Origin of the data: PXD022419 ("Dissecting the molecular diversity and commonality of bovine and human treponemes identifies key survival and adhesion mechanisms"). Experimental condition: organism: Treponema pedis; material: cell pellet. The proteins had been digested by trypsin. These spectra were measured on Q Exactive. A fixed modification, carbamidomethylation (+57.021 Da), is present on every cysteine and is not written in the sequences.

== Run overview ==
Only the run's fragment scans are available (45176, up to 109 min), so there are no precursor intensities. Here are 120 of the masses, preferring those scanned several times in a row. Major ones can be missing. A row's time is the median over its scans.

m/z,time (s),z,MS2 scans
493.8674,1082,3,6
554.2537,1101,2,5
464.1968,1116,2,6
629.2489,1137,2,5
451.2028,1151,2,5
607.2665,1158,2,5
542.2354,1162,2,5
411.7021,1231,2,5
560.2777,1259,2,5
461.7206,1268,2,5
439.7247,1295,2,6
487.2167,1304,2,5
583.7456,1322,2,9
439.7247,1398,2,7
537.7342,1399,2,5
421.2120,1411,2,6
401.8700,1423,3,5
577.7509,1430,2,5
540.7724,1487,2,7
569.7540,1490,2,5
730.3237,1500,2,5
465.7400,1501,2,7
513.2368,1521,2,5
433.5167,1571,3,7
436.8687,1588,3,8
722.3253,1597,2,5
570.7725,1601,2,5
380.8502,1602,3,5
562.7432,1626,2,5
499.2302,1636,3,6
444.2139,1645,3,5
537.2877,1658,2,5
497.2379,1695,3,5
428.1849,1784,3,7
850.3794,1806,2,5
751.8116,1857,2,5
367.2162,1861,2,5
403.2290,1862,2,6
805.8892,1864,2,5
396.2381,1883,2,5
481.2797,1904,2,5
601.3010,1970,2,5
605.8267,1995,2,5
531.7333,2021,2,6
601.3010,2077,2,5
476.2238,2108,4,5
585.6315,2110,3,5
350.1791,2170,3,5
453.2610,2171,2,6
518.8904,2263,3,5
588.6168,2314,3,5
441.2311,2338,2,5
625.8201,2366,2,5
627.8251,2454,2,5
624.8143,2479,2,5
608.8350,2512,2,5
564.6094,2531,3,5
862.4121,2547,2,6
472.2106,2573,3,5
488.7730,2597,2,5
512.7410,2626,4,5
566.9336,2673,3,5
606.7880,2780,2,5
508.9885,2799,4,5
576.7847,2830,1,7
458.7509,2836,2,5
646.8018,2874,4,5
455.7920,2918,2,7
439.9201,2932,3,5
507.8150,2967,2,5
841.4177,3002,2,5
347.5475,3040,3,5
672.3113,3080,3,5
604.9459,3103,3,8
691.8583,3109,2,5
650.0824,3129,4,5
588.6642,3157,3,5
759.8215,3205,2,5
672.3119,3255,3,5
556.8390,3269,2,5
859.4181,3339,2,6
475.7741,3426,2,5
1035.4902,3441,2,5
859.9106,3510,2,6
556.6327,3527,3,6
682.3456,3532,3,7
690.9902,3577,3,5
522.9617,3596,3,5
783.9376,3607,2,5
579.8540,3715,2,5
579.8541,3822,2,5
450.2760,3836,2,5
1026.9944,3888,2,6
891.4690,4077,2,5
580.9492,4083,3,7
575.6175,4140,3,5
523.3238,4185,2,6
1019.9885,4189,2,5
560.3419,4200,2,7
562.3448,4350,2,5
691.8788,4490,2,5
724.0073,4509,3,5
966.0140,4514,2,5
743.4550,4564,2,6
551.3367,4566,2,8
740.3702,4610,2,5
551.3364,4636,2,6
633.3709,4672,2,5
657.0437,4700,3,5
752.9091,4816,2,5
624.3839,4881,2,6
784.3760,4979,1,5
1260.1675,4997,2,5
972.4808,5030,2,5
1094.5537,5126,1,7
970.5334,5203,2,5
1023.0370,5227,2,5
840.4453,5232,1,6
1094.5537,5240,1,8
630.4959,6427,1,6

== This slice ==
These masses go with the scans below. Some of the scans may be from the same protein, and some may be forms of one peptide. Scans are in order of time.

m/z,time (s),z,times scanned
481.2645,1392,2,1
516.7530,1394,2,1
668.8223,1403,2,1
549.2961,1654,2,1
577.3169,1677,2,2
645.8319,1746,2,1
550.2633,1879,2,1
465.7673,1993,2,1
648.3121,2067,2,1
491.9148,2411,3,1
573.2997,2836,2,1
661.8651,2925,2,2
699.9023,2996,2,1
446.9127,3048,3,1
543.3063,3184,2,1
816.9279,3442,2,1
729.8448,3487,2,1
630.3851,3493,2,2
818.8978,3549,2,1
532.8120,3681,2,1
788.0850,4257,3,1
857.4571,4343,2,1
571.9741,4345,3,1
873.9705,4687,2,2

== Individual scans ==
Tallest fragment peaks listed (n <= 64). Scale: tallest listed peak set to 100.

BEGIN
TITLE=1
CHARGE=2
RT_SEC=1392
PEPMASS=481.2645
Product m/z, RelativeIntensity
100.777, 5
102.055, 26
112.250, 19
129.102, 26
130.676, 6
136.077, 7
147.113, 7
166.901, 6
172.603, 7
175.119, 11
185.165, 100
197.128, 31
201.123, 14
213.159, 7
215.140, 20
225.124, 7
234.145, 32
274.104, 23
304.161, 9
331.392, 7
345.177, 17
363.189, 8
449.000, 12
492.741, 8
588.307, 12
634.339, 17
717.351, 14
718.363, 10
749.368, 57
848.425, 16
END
Candidates:
  IVDGTIESK (prob. 0.99)
Source protein: a variant or close relative of Lipoprotein (TPE_1519, S6A8L0, Treponema pedis)
Matched peaks: 102.055 = Imm-E, 129.102 = y1-H2O, 147.113 = y1, 185.165 = a2, 197.128 = internal TI-H2O, 213.159 = b2, 215.140 = internal TI, 234.145 = y2, 274.104 = internal DGT, 345.177 = y3-H2O, 363.189 = y3, 634.339 = y6, 749.368 = y7

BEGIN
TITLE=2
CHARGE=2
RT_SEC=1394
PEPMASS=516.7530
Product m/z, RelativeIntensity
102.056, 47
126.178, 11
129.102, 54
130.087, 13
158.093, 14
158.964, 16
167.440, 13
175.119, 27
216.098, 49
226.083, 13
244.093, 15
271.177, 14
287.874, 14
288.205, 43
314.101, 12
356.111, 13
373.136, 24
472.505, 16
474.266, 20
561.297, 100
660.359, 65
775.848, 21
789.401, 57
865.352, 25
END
Candidates:
  NEEVSGELR (prob. 0.99)
Source protein: Tex protein (TPE_1888, S5ZP07, Treponema pedis)
Matched peaks: 102.056 = Imm-E, 158.093 = y1-NH3, 175.119 = y1, 216.098 = a2, 226.083 = b2-H2O, 244.093 = b2, 271.177 = y2-NH3, 288.205 = y2, 356.111 = b3-NH3, 373.136 = b3, 474.266 = y4, 561.297 = y5, 660.359 = y6, 789.401 = y7

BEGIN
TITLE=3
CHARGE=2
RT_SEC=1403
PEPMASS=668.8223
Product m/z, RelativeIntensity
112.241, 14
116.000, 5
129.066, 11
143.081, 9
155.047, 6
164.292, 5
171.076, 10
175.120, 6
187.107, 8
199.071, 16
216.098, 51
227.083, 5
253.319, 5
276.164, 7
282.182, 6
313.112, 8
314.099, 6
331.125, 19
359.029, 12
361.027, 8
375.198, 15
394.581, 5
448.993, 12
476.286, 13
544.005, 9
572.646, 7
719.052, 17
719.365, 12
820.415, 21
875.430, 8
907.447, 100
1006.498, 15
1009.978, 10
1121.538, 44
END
Candidates:
  NTDVSTNESITR (prob. 0.99)
Source protein: Lipoprotein (TPE_1519, S6A8L0, Treponema pedis)
Matched peaks: 175.120 = y1, 187.107 = internal VS, 199.071 = b2-NH3, 216.098 = b2, 276.164 = y2, 313.112 = b3-H2O, 314.099 = b3-NH3, 331.125 = b3, 476.286 = y4, 719.365 = y6, 820.415 = y7, 907.447 = y8, 1006.498 = y9, 1121.538 = y10

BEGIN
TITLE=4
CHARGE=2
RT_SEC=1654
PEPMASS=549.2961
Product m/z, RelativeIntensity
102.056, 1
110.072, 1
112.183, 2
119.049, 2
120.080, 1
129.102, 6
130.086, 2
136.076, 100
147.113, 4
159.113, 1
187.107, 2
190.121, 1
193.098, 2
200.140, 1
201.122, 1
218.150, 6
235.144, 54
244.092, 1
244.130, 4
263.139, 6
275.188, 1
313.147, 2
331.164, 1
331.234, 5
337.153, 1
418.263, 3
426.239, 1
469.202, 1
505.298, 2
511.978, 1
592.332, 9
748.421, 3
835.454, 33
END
Candidates:
  YVSGVSSSLAK (prob. 0.99)
Source protein: Tex protein (TPE_1888, S5ZP07, Treponema pedis)
Matched peaks: 129.102 = y1-H2O, 130.086 = y1-NH3, 136.076 = Imm-Y, 147.113 = y1, 159.113 = internal VS-CO, 187.107 = internal VS, 200.140 = y2-H2O, 201.122 = y2-NH3, 218.150 = y2, 235.144 = a2, 244.130 = internal VSG, 263.139 = b2, 331.164 = internal SGVS, 331.234 = y3, 418.263 = y4, 505.298 = y5, 592.332 = y6, 748.421 = y8, 835.454 = y9

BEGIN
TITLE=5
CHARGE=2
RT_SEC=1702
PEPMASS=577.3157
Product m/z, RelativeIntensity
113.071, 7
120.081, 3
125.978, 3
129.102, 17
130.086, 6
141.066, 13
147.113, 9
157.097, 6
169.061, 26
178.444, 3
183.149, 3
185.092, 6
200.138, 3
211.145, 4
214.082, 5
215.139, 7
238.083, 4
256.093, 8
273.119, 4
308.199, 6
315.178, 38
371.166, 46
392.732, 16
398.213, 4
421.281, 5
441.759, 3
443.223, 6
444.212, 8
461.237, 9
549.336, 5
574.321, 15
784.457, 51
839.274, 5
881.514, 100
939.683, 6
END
Candidates:
  NASPPLIQGEK (prob. 0.99)
Source protein: Tex protein (TPE_1888, S5ZP07, Treponema pedis)
Matched peaks: 129.102 = y1-H2O, 130.086 = y1-NH3, 147.113 = y1, 157.097 = internal SP-CO, 169.061 = b2-NH3, 183.149 = internal PL-CO, 185.092 = internal SP, 211.145 = internal PL, 256.093 = b3-NH3, 273.119 = b3, 308.199 = internal PPL, 392.732 = y7++, 421.281 = internal PPLI, 443.223 = y4-H2O, 444.212 = y4-NH3, 461.237 = y4, 549.336 = internal PPLIQ, 574.321 = y5, 784.457 = y7, 881.514 = y8

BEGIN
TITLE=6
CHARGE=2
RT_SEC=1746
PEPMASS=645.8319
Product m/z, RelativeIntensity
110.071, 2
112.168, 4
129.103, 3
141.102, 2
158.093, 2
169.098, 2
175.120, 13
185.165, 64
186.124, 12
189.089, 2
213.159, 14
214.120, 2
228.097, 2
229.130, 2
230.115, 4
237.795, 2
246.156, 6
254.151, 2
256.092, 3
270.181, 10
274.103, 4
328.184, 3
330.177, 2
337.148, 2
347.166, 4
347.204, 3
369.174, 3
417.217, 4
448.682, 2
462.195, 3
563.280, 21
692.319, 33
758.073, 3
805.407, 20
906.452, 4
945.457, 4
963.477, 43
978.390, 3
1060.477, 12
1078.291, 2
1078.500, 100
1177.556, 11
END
Candidates:
  IVDGTIESETAR (prob. 0.99)
Source protein: Lipoprotein (TPE_1519, S6A8L0, Treponema pedis)
Matched peaks: 158.093 = y1-NH3, 175.120 = y1, 185.165 = a2, 213.159 = b2, 229.130 = y2-NH3, 246.156 = y2, 256.092 = internal DGT-H2O, 274.103 = internal DGT, 328.184 = b3, 330.177 = y3-NH3, 347.204 = y3, 563.280 = y5, 692.319 = y6, 805.407 = y7, 906.452 = y8, 945.457 = y9-H2O, 963.477 = y9, 1060.477 = y10-H2O, 1078.500 = y10, 1177.556 = y11

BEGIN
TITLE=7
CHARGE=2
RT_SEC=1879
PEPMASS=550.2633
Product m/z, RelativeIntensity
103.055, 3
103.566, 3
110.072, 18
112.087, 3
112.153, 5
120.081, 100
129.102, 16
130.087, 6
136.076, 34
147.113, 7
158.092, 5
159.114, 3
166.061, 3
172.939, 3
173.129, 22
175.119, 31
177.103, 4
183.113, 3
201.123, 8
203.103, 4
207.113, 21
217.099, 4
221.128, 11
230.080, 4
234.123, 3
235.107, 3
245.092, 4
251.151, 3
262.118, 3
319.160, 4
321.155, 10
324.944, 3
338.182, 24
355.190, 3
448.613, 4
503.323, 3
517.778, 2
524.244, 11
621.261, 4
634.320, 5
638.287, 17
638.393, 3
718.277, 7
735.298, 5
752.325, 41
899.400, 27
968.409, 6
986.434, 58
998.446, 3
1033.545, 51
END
Candidates:
  ISFNNGEYR (prob. 0.99)
Source protein: Lipoprotein (TPE_1519, S6A8L0, Treponema pedis)
Matched peaks: 112.087 = Imm-R-NH3, 120.081 = Imm-F, 136.076 = Imm-Y, 158.092 = y1-NH3, 173.129 = a2, 175.119 = y1, 183.113 = b2-H2O, 201.123 = b2, 207.113 = internal SF-CO, 217.099 = internal SF-H2O, 234.123 = internal FN-CO, 235.107 = internal SF, 262.118 = internal FN, 321.155 = y2-NH3, 338.182 = y2, 524.244 = y4, 621.261 = y5-NH3, 638.287 = y5, 735.298 = y6-NH3, 752.325 = y6, 899.400 = y7, 968.409 = y8-H2O, 986.434 = y8

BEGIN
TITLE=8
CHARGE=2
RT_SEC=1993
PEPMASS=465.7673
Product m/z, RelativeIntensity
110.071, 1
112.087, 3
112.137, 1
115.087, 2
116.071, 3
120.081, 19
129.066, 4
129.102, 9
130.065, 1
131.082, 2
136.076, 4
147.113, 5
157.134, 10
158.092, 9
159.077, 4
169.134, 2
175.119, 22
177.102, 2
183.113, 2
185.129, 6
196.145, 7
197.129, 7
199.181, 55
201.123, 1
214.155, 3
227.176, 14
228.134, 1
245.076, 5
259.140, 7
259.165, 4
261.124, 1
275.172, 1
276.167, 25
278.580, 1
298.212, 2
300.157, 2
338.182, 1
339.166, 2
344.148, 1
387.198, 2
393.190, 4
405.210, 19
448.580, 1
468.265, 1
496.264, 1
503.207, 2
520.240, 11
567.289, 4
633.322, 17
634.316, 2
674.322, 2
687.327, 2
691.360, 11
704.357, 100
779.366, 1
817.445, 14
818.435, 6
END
Candidates:
  IIALDETR (prob. 0.99)
Source protein: Tex protein (TPE_1888, S5ZP07, Treponema pedis)
Matched peaks: 112.087 = Imm-R-NH3, 157.134 = internal IA-CO, 158.092 = y1-NH3, 175.119 = y1, 185.129 = internal IA, 199.181 = a2, 227.176 = b2, 245.076 = internal DE, 259.140 = y2-NH3, 276.167 = y2, 298.212 = b3, 300.157 = internal ALD, 387.198 = y3-H2O, 405.210 = y3, 503.207 = y4-NH3, 520.240 = y4, 633.322 = y5, 687.327 = y6-NH3, 704.357 = y6, 817.445 = y7

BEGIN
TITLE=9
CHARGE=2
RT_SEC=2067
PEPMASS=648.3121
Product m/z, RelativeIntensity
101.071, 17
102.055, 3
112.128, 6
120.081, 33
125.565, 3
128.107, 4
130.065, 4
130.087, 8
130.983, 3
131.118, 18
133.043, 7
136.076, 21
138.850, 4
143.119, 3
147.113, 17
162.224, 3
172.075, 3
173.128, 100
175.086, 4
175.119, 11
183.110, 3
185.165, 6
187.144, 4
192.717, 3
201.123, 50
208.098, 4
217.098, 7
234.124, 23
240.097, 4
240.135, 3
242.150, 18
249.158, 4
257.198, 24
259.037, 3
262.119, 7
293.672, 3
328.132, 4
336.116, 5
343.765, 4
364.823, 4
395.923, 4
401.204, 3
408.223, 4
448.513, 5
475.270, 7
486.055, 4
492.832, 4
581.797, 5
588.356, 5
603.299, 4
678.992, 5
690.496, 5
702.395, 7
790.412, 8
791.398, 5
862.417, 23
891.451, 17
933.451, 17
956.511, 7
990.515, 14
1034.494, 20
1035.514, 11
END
Candidates:
  NFTACNLSVNR (prob. 0.99)
Source protein: histidine kinase (TPE_2588, S5ZX85, Treponema pedis)
Matched peaks: 120.081 = Imm-F, 133.043 = Imm-C(cam), 175.119 = y1, 234.124 = a2, 262.119 = b2, 475.270 = y4, 588.356 = y5, 702.395 = y6, 862.417 = y7, 933.451 = y8, 1034.494 = y9

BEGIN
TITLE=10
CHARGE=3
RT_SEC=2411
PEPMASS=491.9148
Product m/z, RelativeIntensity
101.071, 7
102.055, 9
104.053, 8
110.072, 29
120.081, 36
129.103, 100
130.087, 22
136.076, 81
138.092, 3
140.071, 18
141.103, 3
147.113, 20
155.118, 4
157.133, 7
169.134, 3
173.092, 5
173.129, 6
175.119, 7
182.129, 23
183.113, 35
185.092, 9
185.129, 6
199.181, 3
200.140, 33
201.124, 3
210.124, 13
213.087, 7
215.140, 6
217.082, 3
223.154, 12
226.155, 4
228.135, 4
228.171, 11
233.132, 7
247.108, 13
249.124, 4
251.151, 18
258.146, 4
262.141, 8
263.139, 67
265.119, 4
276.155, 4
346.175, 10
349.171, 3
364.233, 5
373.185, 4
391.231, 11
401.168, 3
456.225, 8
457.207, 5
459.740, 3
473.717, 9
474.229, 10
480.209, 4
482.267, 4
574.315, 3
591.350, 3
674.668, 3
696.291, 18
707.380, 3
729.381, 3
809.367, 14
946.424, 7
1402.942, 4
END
Candidates:
  ETALLHISEMSDK (prob. 0.99)
Source protein: Tex protein (TPE_1888, S5ZP07, Treponema pedis)
Matched peaks: 102.055 = a1, 104.053 = Imm-M, 110.072 = Imm-H, 129.103 = y1-H2O, 130.087 = y1-NH3, 147.113 = y1, 213.087 = b2-H2O, 262.141 = y2, 349.171 = y3, 473.717 = y8++, 480.209 = y4, 696.291 = y6, 809.367 = y7, 946.424 = y8

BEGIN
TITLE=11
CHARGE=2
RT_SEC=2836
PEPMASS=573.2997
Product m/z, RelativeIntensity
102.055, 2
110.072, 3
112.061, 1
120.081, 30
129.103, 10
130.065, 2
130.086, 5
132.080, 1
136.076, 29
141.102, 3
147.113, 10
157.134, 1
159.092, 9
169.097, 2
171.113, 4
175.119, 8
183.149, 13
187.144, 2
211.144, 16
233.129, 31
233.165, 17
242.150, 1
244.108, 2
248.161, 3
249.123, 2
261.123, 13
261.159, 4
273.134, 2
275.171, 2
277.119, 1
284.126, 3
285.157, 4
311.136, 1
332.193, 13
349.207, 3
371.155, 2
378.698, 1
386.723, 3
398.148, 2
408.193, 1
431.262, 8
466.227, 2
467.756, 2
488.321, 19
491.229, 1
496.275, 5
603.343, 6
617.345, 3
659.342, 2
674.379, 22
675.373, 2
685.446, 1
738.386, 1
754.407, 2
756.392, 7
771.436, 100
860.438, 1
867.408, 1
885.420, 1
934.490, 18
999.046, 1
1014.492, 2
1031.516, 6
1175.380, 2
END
Candidates:
  IFEPYFTTK (prob. 0.99)
Source protein: histidine kinase (TPE_2588, S5ZX85, Treponema pedis)
Matched peaks: 102.055 = Imm-E, 120.081 = Imm-F, 129.103 = y1-H2O, 130.086 = y1-NH3, 136.076 = Imm-Y, 147.113 = y1, 233.165 = a2, 248.161 = y2, 261.159 = b2, 349.207 = y3, 378.698 = y6++, 408.193 = internal PYF, 496.275 = y4, 659.342 = y5, 738.386 = y6-H2O, 756.392 = y6, 885.420 = y7, 1014.492 = y8-H2O
Likely co-fragmented peptide: IGNWGWVGGAK (2+), giving 171.113 = b2, 275.171 = y3, 285.157 = b3, 332.193 = y4, 431.262 = y5, 860.438 = y8

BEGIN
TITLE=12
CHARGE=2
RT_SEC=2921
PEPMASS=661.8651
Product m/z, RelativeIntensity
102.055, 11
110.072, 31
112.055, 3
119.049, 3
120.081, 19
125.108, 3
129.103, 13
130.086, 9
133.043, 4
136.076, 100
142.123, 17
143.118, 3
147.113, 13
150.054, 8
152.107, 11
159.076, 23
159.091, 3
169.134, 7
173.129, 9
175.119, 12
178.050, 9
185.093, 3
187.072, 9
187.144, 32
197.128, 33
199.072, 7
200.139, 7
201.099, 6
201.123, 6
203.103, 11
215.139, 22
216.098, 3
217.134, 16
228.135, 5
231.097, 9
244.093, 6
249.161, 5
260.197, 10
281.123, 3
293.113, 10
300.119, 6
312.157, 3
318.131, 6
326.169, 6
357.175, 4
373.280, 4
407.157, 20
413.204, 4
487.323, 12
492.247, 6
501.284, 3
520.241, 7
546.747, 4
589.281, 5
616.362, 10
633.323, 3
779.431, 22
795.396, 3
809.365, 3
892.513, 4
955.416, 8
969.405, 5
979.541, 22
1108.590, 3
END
Candidates:
  LTESLYENIIK (prob. 0.99)
Source protein: Tex protein (TPE_1888, S5ZP07, Treponema pedis)
Matched peaks: 102.055 = Imm-E, 129.103 = y1-H2O, 130.086 = y1-NH3, 136.076 = Imm-Y, 147.113 = y1, 173.129 = internal SL-CO, 187.144 = a2, 197.128 = b2-H2O, 200.139 = internal NI-CO, 201.123 = internal SL, 203.103 = internal TE-CO, 215.139 = b2, 216.098 = internal EN-CO, 228.135 = internal NI, 231.097 = internal TE, 244.093 = internal EN, 260.197 = y2, 293.113 = internal YE, 300.119 = internal TES-H2O, 318.131 = internal TES, 326.169 = b3-H2O, 357.175 = internal ENI, 373.280 = y3, 407.157 = internal YEN, 413.204 = b4-H2O, 487.323 = y4, 520.241 = internal LYEN, 616.362 = y5, 779.431 = y6, 892.513 = y7, 979.541 = y8, 1108.590 = y9

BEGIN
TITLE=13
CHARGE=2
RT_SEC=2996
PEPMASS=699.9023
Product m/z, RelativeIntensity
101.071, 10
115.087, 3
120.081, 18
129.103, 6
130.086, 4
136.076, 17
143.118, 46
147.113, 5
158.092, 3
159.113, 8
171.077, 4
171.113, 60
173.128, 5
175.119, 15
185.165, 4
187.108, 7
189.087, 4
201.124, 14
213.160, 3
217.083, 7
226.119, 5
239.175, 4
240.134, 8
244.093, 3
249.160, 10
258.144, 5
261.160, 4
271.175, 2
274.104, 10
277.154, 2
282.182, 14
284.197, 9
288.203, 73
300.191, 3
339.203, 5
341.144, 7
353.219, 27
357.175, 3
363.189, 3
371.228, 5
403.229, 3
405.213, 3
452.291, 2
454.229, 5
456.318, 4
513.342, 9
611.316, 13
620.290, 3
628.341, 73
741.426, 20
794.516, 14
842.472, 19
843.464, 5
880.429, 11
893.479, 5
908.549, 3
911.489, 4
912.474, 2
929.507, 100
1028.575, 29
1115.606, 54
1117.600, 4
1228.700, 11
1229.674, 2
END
Candidates:
  AVLSVSTLPQDLR (prob. 0.99)
Source protein: Lipoprotein (TPE_1519, S6A8L0, Treponema pedis)
Matched peaks: 101.071 = Imm-Q, 143.118 = a2, 158.092 = y1-NH3, 159.113 = internal SV-CO, 171.077 = internal ST-H2O, 171.113 = b2, 173.128 = internal LS-CO, 175.119 = y1, 185.165 = internal VL-CO, 187.108 = internal SV, 189.087 = internal ST, 201.124 = internal LS, 213.160 = internal VL, 226.119 = internal PQ, 244.093 = internal QD, 271.175 = y2-NH3, 282.182 = internal VLS-H2O, 284.197 = b3, 288.203 = y2, 300.191 = internal VLS, 339.203 = internal LPQ, 341.144 = internal PQD, 353.219 = b4-H2O, 357.175 = internal QDL, 371.228 = b4, 403.229 = y3, 452.291 = b5-H2O, 454.229 = internal LPQD, 611.316 = y5-NH3, 628.341 = y5, 741.426 = y6, 842.472 = y7, 911.489 = y8-H2O, 912.474 = y8-NH3, 929.507 = y8, 1028.575 = y9, 1115.606 = y10, 1228.700 = y11

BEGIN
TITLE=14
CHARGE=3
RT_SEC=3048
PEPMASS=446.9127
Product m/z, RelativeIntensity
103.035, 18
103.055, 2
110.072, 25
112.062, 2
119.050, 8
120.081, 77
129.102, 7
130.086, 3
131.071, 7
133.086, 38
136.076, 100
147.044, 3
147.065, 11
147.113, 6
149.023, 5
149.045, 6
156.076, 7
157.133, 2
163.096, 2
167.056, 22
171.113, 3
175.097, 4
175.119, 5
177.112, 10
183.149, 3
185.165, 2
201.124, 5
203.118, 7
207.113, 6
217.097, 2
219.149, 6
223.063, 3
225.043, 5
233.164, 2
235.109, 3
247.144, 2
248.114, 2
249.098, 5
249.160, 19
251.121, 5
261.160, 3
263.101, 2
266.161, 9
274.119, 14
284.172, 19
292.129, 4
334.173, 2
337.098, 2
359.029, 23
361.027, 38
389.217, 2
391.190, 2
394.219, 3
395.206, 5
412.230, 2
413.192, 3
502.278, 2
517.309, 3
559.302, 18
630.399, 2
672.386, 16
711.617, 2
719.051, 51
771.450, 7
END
Candidates:
  YLGSFVIFQHK (prob. 0.99)
Source protein: Tex protein (TPE_1888, S5ZP07, Treponema pedis)
Matched peaks: 110.072 = Imm-H, 120.081 = Imm-F, 129.102 = y1-H2O, 130.086 = y1-NH3, 136.076 = Imm-Y, 147.113 = y1, 171.113 = internal LG, 207.113 = internal SF-CO, 217.097 = internal SF-H2O, 219.149 = internal FV-CO, 233.164 = internal IF-CO, 235.109 = internal SF, 247.144 = internal FV, 249.160 = a2, 261.160 = internal IF, 266.161 = y2-H2O, 274.119 = internal GSF-H2O, 284.172 = y2, 292.129 = internal GSF, 334.173 = b3, 389.217 = internal IFQ, 394.219 = y3-H2O, 395.206 = y3-NH3, 412.230 = y3, 413.192 = internal FQH, 559.302 = y4, 672.386 = y5, 771.450 = y6

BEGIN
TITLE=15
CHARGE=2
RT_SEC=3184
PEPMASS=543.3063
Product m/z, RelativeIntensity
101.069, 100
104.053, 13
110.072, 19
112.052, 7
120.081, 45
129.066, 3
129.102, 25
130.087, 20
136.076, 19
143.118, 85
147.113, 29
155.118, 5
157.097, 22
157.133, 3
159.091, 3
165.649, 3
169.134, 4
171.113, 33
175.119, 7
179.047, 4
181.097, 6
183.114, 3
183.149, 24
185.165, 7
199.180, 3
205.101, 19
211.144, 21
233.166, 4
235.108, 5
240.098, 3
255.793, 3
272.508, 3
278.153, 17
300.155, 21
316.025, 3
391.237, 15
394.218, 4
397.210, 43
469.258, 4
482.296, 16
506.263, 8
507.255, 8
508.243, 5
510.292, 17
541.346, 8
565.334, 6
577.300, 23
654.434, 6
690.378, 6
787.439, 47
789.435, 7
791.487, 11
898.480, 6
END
Candidates:
  GLQPLADLMK (prob. 0.99)
Source protein: Tex protein (TPE_1888, S5ZP07, Treponema pedis)
Matched peaks: 104.053 = Imm-M, 129.102 = y1-H2O, 130.087 = y1-NH3, 143.118 = a2, 147.113 = y1, 171.113 = b2, 278.153 = y2, 300.155 = internal LAD, 391.237 = y3, 394.218 = y7++, 397.210 = internal PLAD, 506.263 = y4, 510.292 = internal PLADL, 577.300 = y5, 787.439 = y7

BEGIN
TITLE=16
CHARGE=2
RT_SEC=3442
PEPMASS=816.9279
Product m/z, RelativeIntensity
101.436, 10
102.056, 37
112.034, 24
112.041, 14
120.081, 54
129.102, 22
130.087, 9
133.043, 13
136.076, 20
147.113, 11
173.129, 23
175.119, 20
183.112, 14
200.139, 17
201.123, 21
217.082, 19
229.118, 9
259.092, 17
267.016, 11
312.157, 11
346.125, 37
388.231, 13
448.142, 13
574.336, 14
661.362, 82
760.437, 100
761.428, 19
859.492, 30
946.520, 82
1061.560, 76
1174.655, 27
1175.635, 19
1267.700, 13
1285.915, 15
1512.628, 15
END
Candidates:
  LSEELDSVVSSVVNR (prob. 0.99)
Source protein: Tex protein (TPE_1888, S5ZP07, Treponema pedis)
Matched peaks: 102.056 = Imm-E, 173.129 = a2, 175.119 = y1, 183.112 = b2-H2O, 201.123 = b2, 217.082 = internal SE, 229.118 = internal LD, 259.092 = internal EE, 312.157 = b3-H2O, 346.125 = internal SEE, 388.231 = y3, 574.336 = y5, 661.362 = y6, 760.437 = y7, 859.492 = y8, 946.520 = y9, 1061.560 = y10, 1174.655 = y11

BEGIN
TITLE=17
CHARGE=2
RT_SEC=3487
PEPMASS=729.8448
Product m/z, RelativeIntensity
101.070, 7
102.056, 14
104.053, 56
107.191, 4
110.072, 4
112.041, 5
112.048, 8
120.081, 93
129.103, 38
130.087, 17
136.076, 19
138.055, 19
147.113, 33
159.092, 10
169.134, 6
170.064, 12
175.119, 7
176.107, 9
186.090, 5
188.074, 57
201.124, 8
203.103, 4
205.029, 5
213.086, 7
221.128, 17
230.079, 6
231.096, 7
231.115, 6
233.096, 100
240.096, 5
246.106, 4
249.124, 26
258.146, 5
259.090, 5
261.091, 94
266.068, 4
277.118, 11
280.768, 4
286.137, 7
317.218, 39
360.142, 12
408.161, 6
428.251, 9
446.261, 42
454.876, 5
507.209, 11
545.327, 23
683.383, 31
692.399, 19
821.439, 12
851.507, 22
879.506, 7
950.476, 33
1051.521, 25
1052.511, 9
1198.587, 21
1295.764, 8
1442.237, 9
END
Candidates:
  MEFTEEFVEGLK (prob. 0.99)
Source protein: Tex protein (TPE_1888, S5ZP07, Treponema pedis)
Matched peaks: 102.056 = Imm-E, 104.053 = Imm-M, 120.081 = Imm-F, 129.103 = y1-H2O, 130.087 = y1-NH3, 147.113 = y1, 203.103 = internal TE-CO, 213.086 = internal TE-H2O, 221.128 = internal FT-CO, 231.096 = internal TE, 233.096 = a2, 249.124 = internal FT, 259.090 = internal EE, 261.091 = b2, 277.118 = internal EF, 286.137 = internal VEG, 317.218 = y3, 360.142 = internal TEE, 408.161 = b3, 428.251 = y4-H2O, 446.261 = y4, 507.209 = internal EFTE, 545.327 = y5, 692.399 = y6, 821.439 = y7, 950.476 = y8, 1051.521 = y9, 1198.587 = y10

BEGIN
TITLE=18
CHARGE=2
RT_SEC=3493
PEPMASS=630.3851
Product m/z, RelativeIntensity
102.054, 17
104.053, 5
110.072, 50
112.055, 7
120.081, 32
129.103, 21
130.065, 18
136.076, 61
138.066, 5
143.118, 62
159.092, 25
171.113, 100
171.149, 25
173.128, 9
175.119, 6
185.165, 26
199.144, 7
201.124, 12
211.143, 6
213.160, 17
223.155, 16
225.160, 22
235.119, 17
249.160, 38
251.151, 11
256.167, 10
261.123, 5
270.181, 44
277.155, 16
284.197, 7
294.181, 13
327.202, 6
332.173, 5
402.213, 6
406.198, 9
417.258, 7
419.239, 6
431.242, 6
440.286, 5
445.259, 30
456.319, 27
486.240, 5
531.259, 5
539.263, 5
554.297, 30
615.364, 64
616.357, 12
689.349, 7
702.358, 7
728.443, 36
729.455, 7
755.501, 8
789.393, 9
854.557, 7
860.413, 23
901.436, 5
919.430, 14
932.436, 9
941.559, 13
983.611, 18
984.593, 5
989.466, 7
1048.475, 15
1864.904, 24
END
Candidates:
  YIEVSVLPLVK (prob. 0.90)
Source protein: histidine kinase (TPE_2588, S5ZX85, Treponema pedis)
Matched peaks: 102.054 = Imm-E, 129.103 = y1-H2O, 136.076 = Imm-Y, 249.160 = a2, 277.155 = b2, 406.198 = b3, 456.319 = y4, 755.501 = y7, 854.557 = y8, 983.611 = y9
Likely co-fragmented peptide: VAVVGLLPPHIPM[+15.9949]WEASSPSHFK (4+), giving 171.113 = b2, 270.181 = b3, 294.181 = y2, 431.242 = y3, 702.358 = y6, 789.393 = y7, 989.466 = y9

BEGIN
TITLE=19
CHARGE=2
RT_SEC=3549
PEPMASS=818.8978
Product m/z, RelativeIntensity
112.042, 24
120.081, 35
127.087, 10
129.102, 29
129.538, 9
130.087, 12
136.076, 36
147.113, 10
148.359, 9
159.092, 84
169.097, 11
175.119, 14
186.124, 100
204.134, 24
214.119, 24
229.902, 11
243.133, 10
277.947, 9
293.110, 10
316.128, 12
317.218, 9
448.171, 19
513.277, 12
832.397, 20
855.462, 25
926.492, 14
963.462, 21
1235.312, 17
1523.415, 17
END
Candidates:
  NVWEYIEEEQIGK (prob. 0.90)
Source protein: histidine kinase (TPE_2588, S5ZX85, Treponema pedis)
Matched peaks: 129.102 = y1-H2O, 130.087 = y1-NH3, 136.076 = Imm-Y, 147.113 = y1, 159.092 = Imm-W, 186.124 = a2, 204.134 = y2, 214.119 = b2, 243.133 = internal IE, 293.110 = internal EY, 316.128 = internal WE, 317.218 = y3, 832.397 = y7

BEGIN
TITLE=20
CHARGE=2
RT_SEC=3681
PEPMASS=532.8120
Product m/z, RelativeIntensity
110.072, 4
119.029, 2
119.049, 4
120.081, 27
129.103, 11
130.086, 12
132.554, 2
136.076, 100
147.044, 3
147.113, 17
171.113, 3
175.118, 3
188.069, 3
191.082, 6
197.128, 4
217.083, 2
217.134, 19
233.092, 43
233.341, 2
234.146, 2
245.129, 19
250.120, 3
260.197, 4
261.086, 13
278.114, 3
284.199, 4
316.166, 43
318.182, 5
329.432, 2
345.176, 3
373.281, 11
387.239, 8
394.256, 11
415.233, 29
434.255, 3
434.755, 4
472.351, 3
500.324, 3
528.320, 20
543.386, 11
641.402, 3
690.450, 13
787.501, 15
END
Candidates:
  YNPFAVLLK (prob. 0.99)
Source protein: Tex protein (TPE_1888, S5ZP07, Treponema pedis)
Matched peaks: 120.081 = Imm-F, 129.103 = y1-H2O, 130.086 = y1-NH3, 136.076 = Imm-Y, 147.113 = y1, 171.113 = internal AV, 217.134 = internal PF-CO, 245.129 = internal PF, 250.120 = a2, 260.197 = y2, 261.086 = b2-NH3, 278.114 = b2, 284.199 = internal AVL, 316.166 = internal PFA, 318.182 = internal FAV, 373.281 = y3, 394.256 = y7++, 415.233 = internal PFAV, 472.351 = y4, 528.320 = internal PFAVL, 543.386 = y5, 641.402 = internal PFAVLL, 690.450 = y6, 787.501 = y7

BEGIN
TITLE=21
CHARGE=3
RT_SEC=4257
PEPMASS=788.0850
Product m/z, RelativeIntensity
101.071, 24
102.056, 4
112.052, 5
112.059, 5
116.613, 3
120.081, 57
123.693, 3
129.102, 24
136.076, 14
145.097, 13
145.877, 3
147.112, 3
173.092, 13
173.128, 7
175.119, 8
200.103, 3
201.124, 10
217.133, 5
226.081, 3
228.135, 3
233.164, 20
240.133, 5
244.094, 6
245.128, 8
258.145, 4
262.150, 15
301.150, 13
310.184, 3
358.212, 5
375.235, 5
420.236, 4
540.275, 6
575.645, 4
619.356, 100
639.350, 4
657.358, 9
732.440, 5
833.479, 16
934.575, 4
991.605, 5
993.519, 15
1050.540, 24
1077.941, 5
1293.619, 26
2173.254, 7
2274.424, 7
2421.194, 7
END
Candidates:
  TAQVSAVISLVNEGCTIPFISR (prob. 0.99)
Source protein: Tex protein (TPE_1888, S5ZP07, Treponema pedis)
Matched peaks: 101.071 = Imm-Q, 102.056 = Imm-E, 120.081 = Imm-F, 145.097 = a2, 173.092 = b2, 173.128 = internal IS-CO, 175.119 = y1, 200.103 = internal AQ, 201.124 = internal IS, 226.081 = internal NE-H2O, 228.135 = internal QV, 240.133 = internal VSA-H2O, 244.094 = internal NE, 245.128 = y2-NH3, 258.145 = internal VSA, 262.150 = y2, 301.150 = b3, 310.184 = y5++, 358.212 = y3-NH3, 375.235 = y3, 540.275 = b6-H2O, 619.356 = y5, 639.350 = b7-H2O, 657.358 = b7, 732.440 = y6, 833.479 = y7, 993.519 = y8, 1050.540 = y9, 1293.619 = y11

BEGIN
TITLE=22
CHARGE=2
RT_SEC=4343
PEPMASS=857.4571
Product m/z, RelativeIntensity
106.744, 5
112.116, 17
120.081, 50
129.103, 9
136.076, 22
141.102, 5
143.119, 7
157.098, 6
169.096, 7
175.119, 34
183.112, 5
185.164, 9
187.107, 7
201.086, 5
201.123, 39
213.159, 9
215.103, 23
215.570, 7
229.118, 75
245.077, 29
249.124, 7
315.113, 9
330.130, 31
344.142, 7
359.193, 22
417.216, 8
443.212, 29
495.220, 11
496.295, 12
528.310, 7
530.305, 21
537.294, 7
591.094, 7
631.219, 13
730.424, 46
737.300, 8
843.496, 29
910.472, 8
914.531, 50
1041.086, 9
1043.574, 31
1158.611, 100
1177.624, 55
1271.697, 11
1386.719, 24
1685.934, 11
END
Candidates:
  IDVDIDEAISLLQNR (prob. 0.99)
Source protein: Tex protein (TPE_1888, S5ZP07, Treponema pedis)
Matched peaks: 175.119 = y1, 187.107 = internal DV-CO, 201.086 = internal EA, 201.123 = a2, 215.103 = internal DV, 229.118 = b2, 245.077 = internal DE, 330.130 = internal DVD, 344.142 = internal DID, 417.216 = y3, 443.212 = b4, 530.305 = y4, 730.424 = y6, 843.496 = y7, 914.531 = y8, 1043.574 = y9, 1158.611 = y10, 1271.697 = y11, 1386.719 = y12

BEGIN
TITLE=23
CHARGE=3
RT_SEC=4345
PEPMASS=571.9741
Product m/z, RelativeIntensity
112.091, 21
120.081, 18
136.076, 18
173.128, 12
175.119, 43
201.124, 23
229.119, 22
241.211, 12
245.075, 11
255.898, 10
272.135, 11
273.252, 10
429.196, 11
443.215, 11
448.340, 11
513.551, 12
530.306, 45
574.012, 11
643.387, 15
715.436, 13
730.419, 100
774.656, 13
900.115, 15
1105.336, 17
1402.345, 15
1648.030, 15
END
The same neutral mass as scan 22, at another charge and at about the same time. Shared peaks include scan 22's b2, b4, y1, y4 and y6.
Candidates:
  IDVDIDEAISLLQNR (prob. 0.90)
Source protein: Tex protein (TPE_1888, S5ZP07, Treponema pedis)
Matched peaks: 175.119 = y1, 201.124 = a2, 229.119 = b2, 245.075 = internal DE, 272.135 = y2-NH3, 429.196 = internal IDEA, 443.215 = b4, 530.306 = y4, 643.387 = y5, 730.419 = y6

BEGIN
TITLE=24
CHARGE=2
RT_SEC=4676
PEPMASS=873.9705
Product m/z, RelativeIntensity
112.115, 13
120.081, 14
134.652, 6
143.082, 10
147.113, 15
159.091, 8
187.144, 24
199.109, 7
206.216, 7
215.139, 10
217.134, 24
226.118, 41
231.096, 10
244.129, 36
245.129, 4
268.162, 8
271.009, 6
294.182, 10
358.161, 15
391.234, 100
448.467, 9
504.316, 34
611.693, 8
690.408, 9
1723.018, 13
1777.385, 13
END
Candidates:
  AATLTELEDIWLPFK (prob. 0.99)
Source protein: Tex protein (TPE_1888, S5ZP07, Treponema pedis)
Matched peaks: 120.081 = Imm-F, 143.082 = b2, 147.113 = y1, 159.091 = Imm-W, 187.144 = internal TL-CO, 215.139 = internal TL, 217.134 = internal PF-CO, 226.118 = b3-H2O, 231.096 = internal TE, 244.129 = b3, 245.129 = internal PF, 294.182 = y2, 358.161 = internal LED, 391.234 = y3, 504.316 = y4

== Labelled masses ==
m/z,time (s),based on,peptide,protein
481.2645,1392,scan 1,IVDGTIESK,a variant or close relative of Lipoprotein (S6A8L0)
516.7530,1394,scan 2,NEEVSGELR,Tex protein (S5ZP07)
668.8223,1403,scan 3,NTDVSTNESITR,Lipoprotein (S6A8L0)
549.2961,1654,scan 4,YVSGVSSSLAK,Tex protein (S5ZP07)
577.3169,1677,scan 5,NASPPLIQGEK,Tex protein (S5ZP07)
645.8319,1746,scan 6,IVDGTIESETAR,Lipoprotein (S6A8L0)
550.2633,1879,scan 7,ISFNNGEYR,Lipoprotein (S6A8L0)
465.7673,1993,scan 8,IIALDETR,Tex protein (S5ZP07)
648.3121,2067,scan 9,NFTACNLSVNR,histidine kinase (S5ZX85)
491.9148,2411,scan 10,ETALLHISEMSDK,Tex protein (S5ZP07)
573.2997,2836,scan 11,IFEPYFTTK,histidine kinase (S5ZX85)
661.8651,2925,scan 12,LTESLYENIIK,Tex protein (S5ZP07)
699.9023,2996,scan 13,AVLSVSTLPQDLR,Lipoprotein (S6A8L0)
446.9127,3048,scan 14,YLGSFVIFQHK,Tex protein (S5ZP07)
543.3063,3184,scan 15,GLQPLADLMK,Tex protein (S5ZP07)
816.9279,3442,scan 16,LSEELDSVVSSVVNR,Tex protein (S5ZP07)
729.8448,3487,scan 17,MEFTEEFVEGLK,Tex protein (S5ZP07)
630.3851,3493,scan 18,YIEVSVLPLVK,histidine kinase (S5ZX85)
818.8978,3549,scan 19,NVWEYIEEEQIGK,histidine kinase (S5ZX85)
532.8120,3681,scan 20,YNPFAVLLK,Tex protein (S5ZP07)
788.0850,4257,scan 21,TAQVSAVISLVNEGCTIPFISR,Tex protein (S5ZP07)
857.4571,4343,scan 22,IDVDIDEAISLLQNR,Tex protein (S5ZP07)
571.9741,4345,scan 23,IDVDIDEAISLLQNR,Tex protein (S5ZP07)
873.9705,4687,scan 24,AATLTELEDIWLPFK,Tex protein (S5ZP07)

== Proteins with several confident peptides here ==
- Scans 1, 3, 6, 7 and 13: 5 peptides of Lipoprotein (TPE_1519, S6A8L0, Treponema pedis) or of its close relatives.
- Scans 2, 4, 5, 8, 10, 12, 14, 15, 16, 17, 20, 21, 22, 23 and 24: 14 peptides of Tex protein (TPE_1888, S5ZP07, Treponema pedis). These scans cover residues 1-12, 30-51, 95-120, 134-143, 257-271, 355-365, 480-494, 509-519, 587-595, 668-680, 699-706, 756-766 and 790-798 of its 800 residues.
- Scans 9, 11, 18 and 19: 4 peptides of histidine kinase (TPE_2588, S5ZX85, Treponema pedis). These scans cover residues 76-88, 115-125, 186-196 and 326-334 of its 389 residues.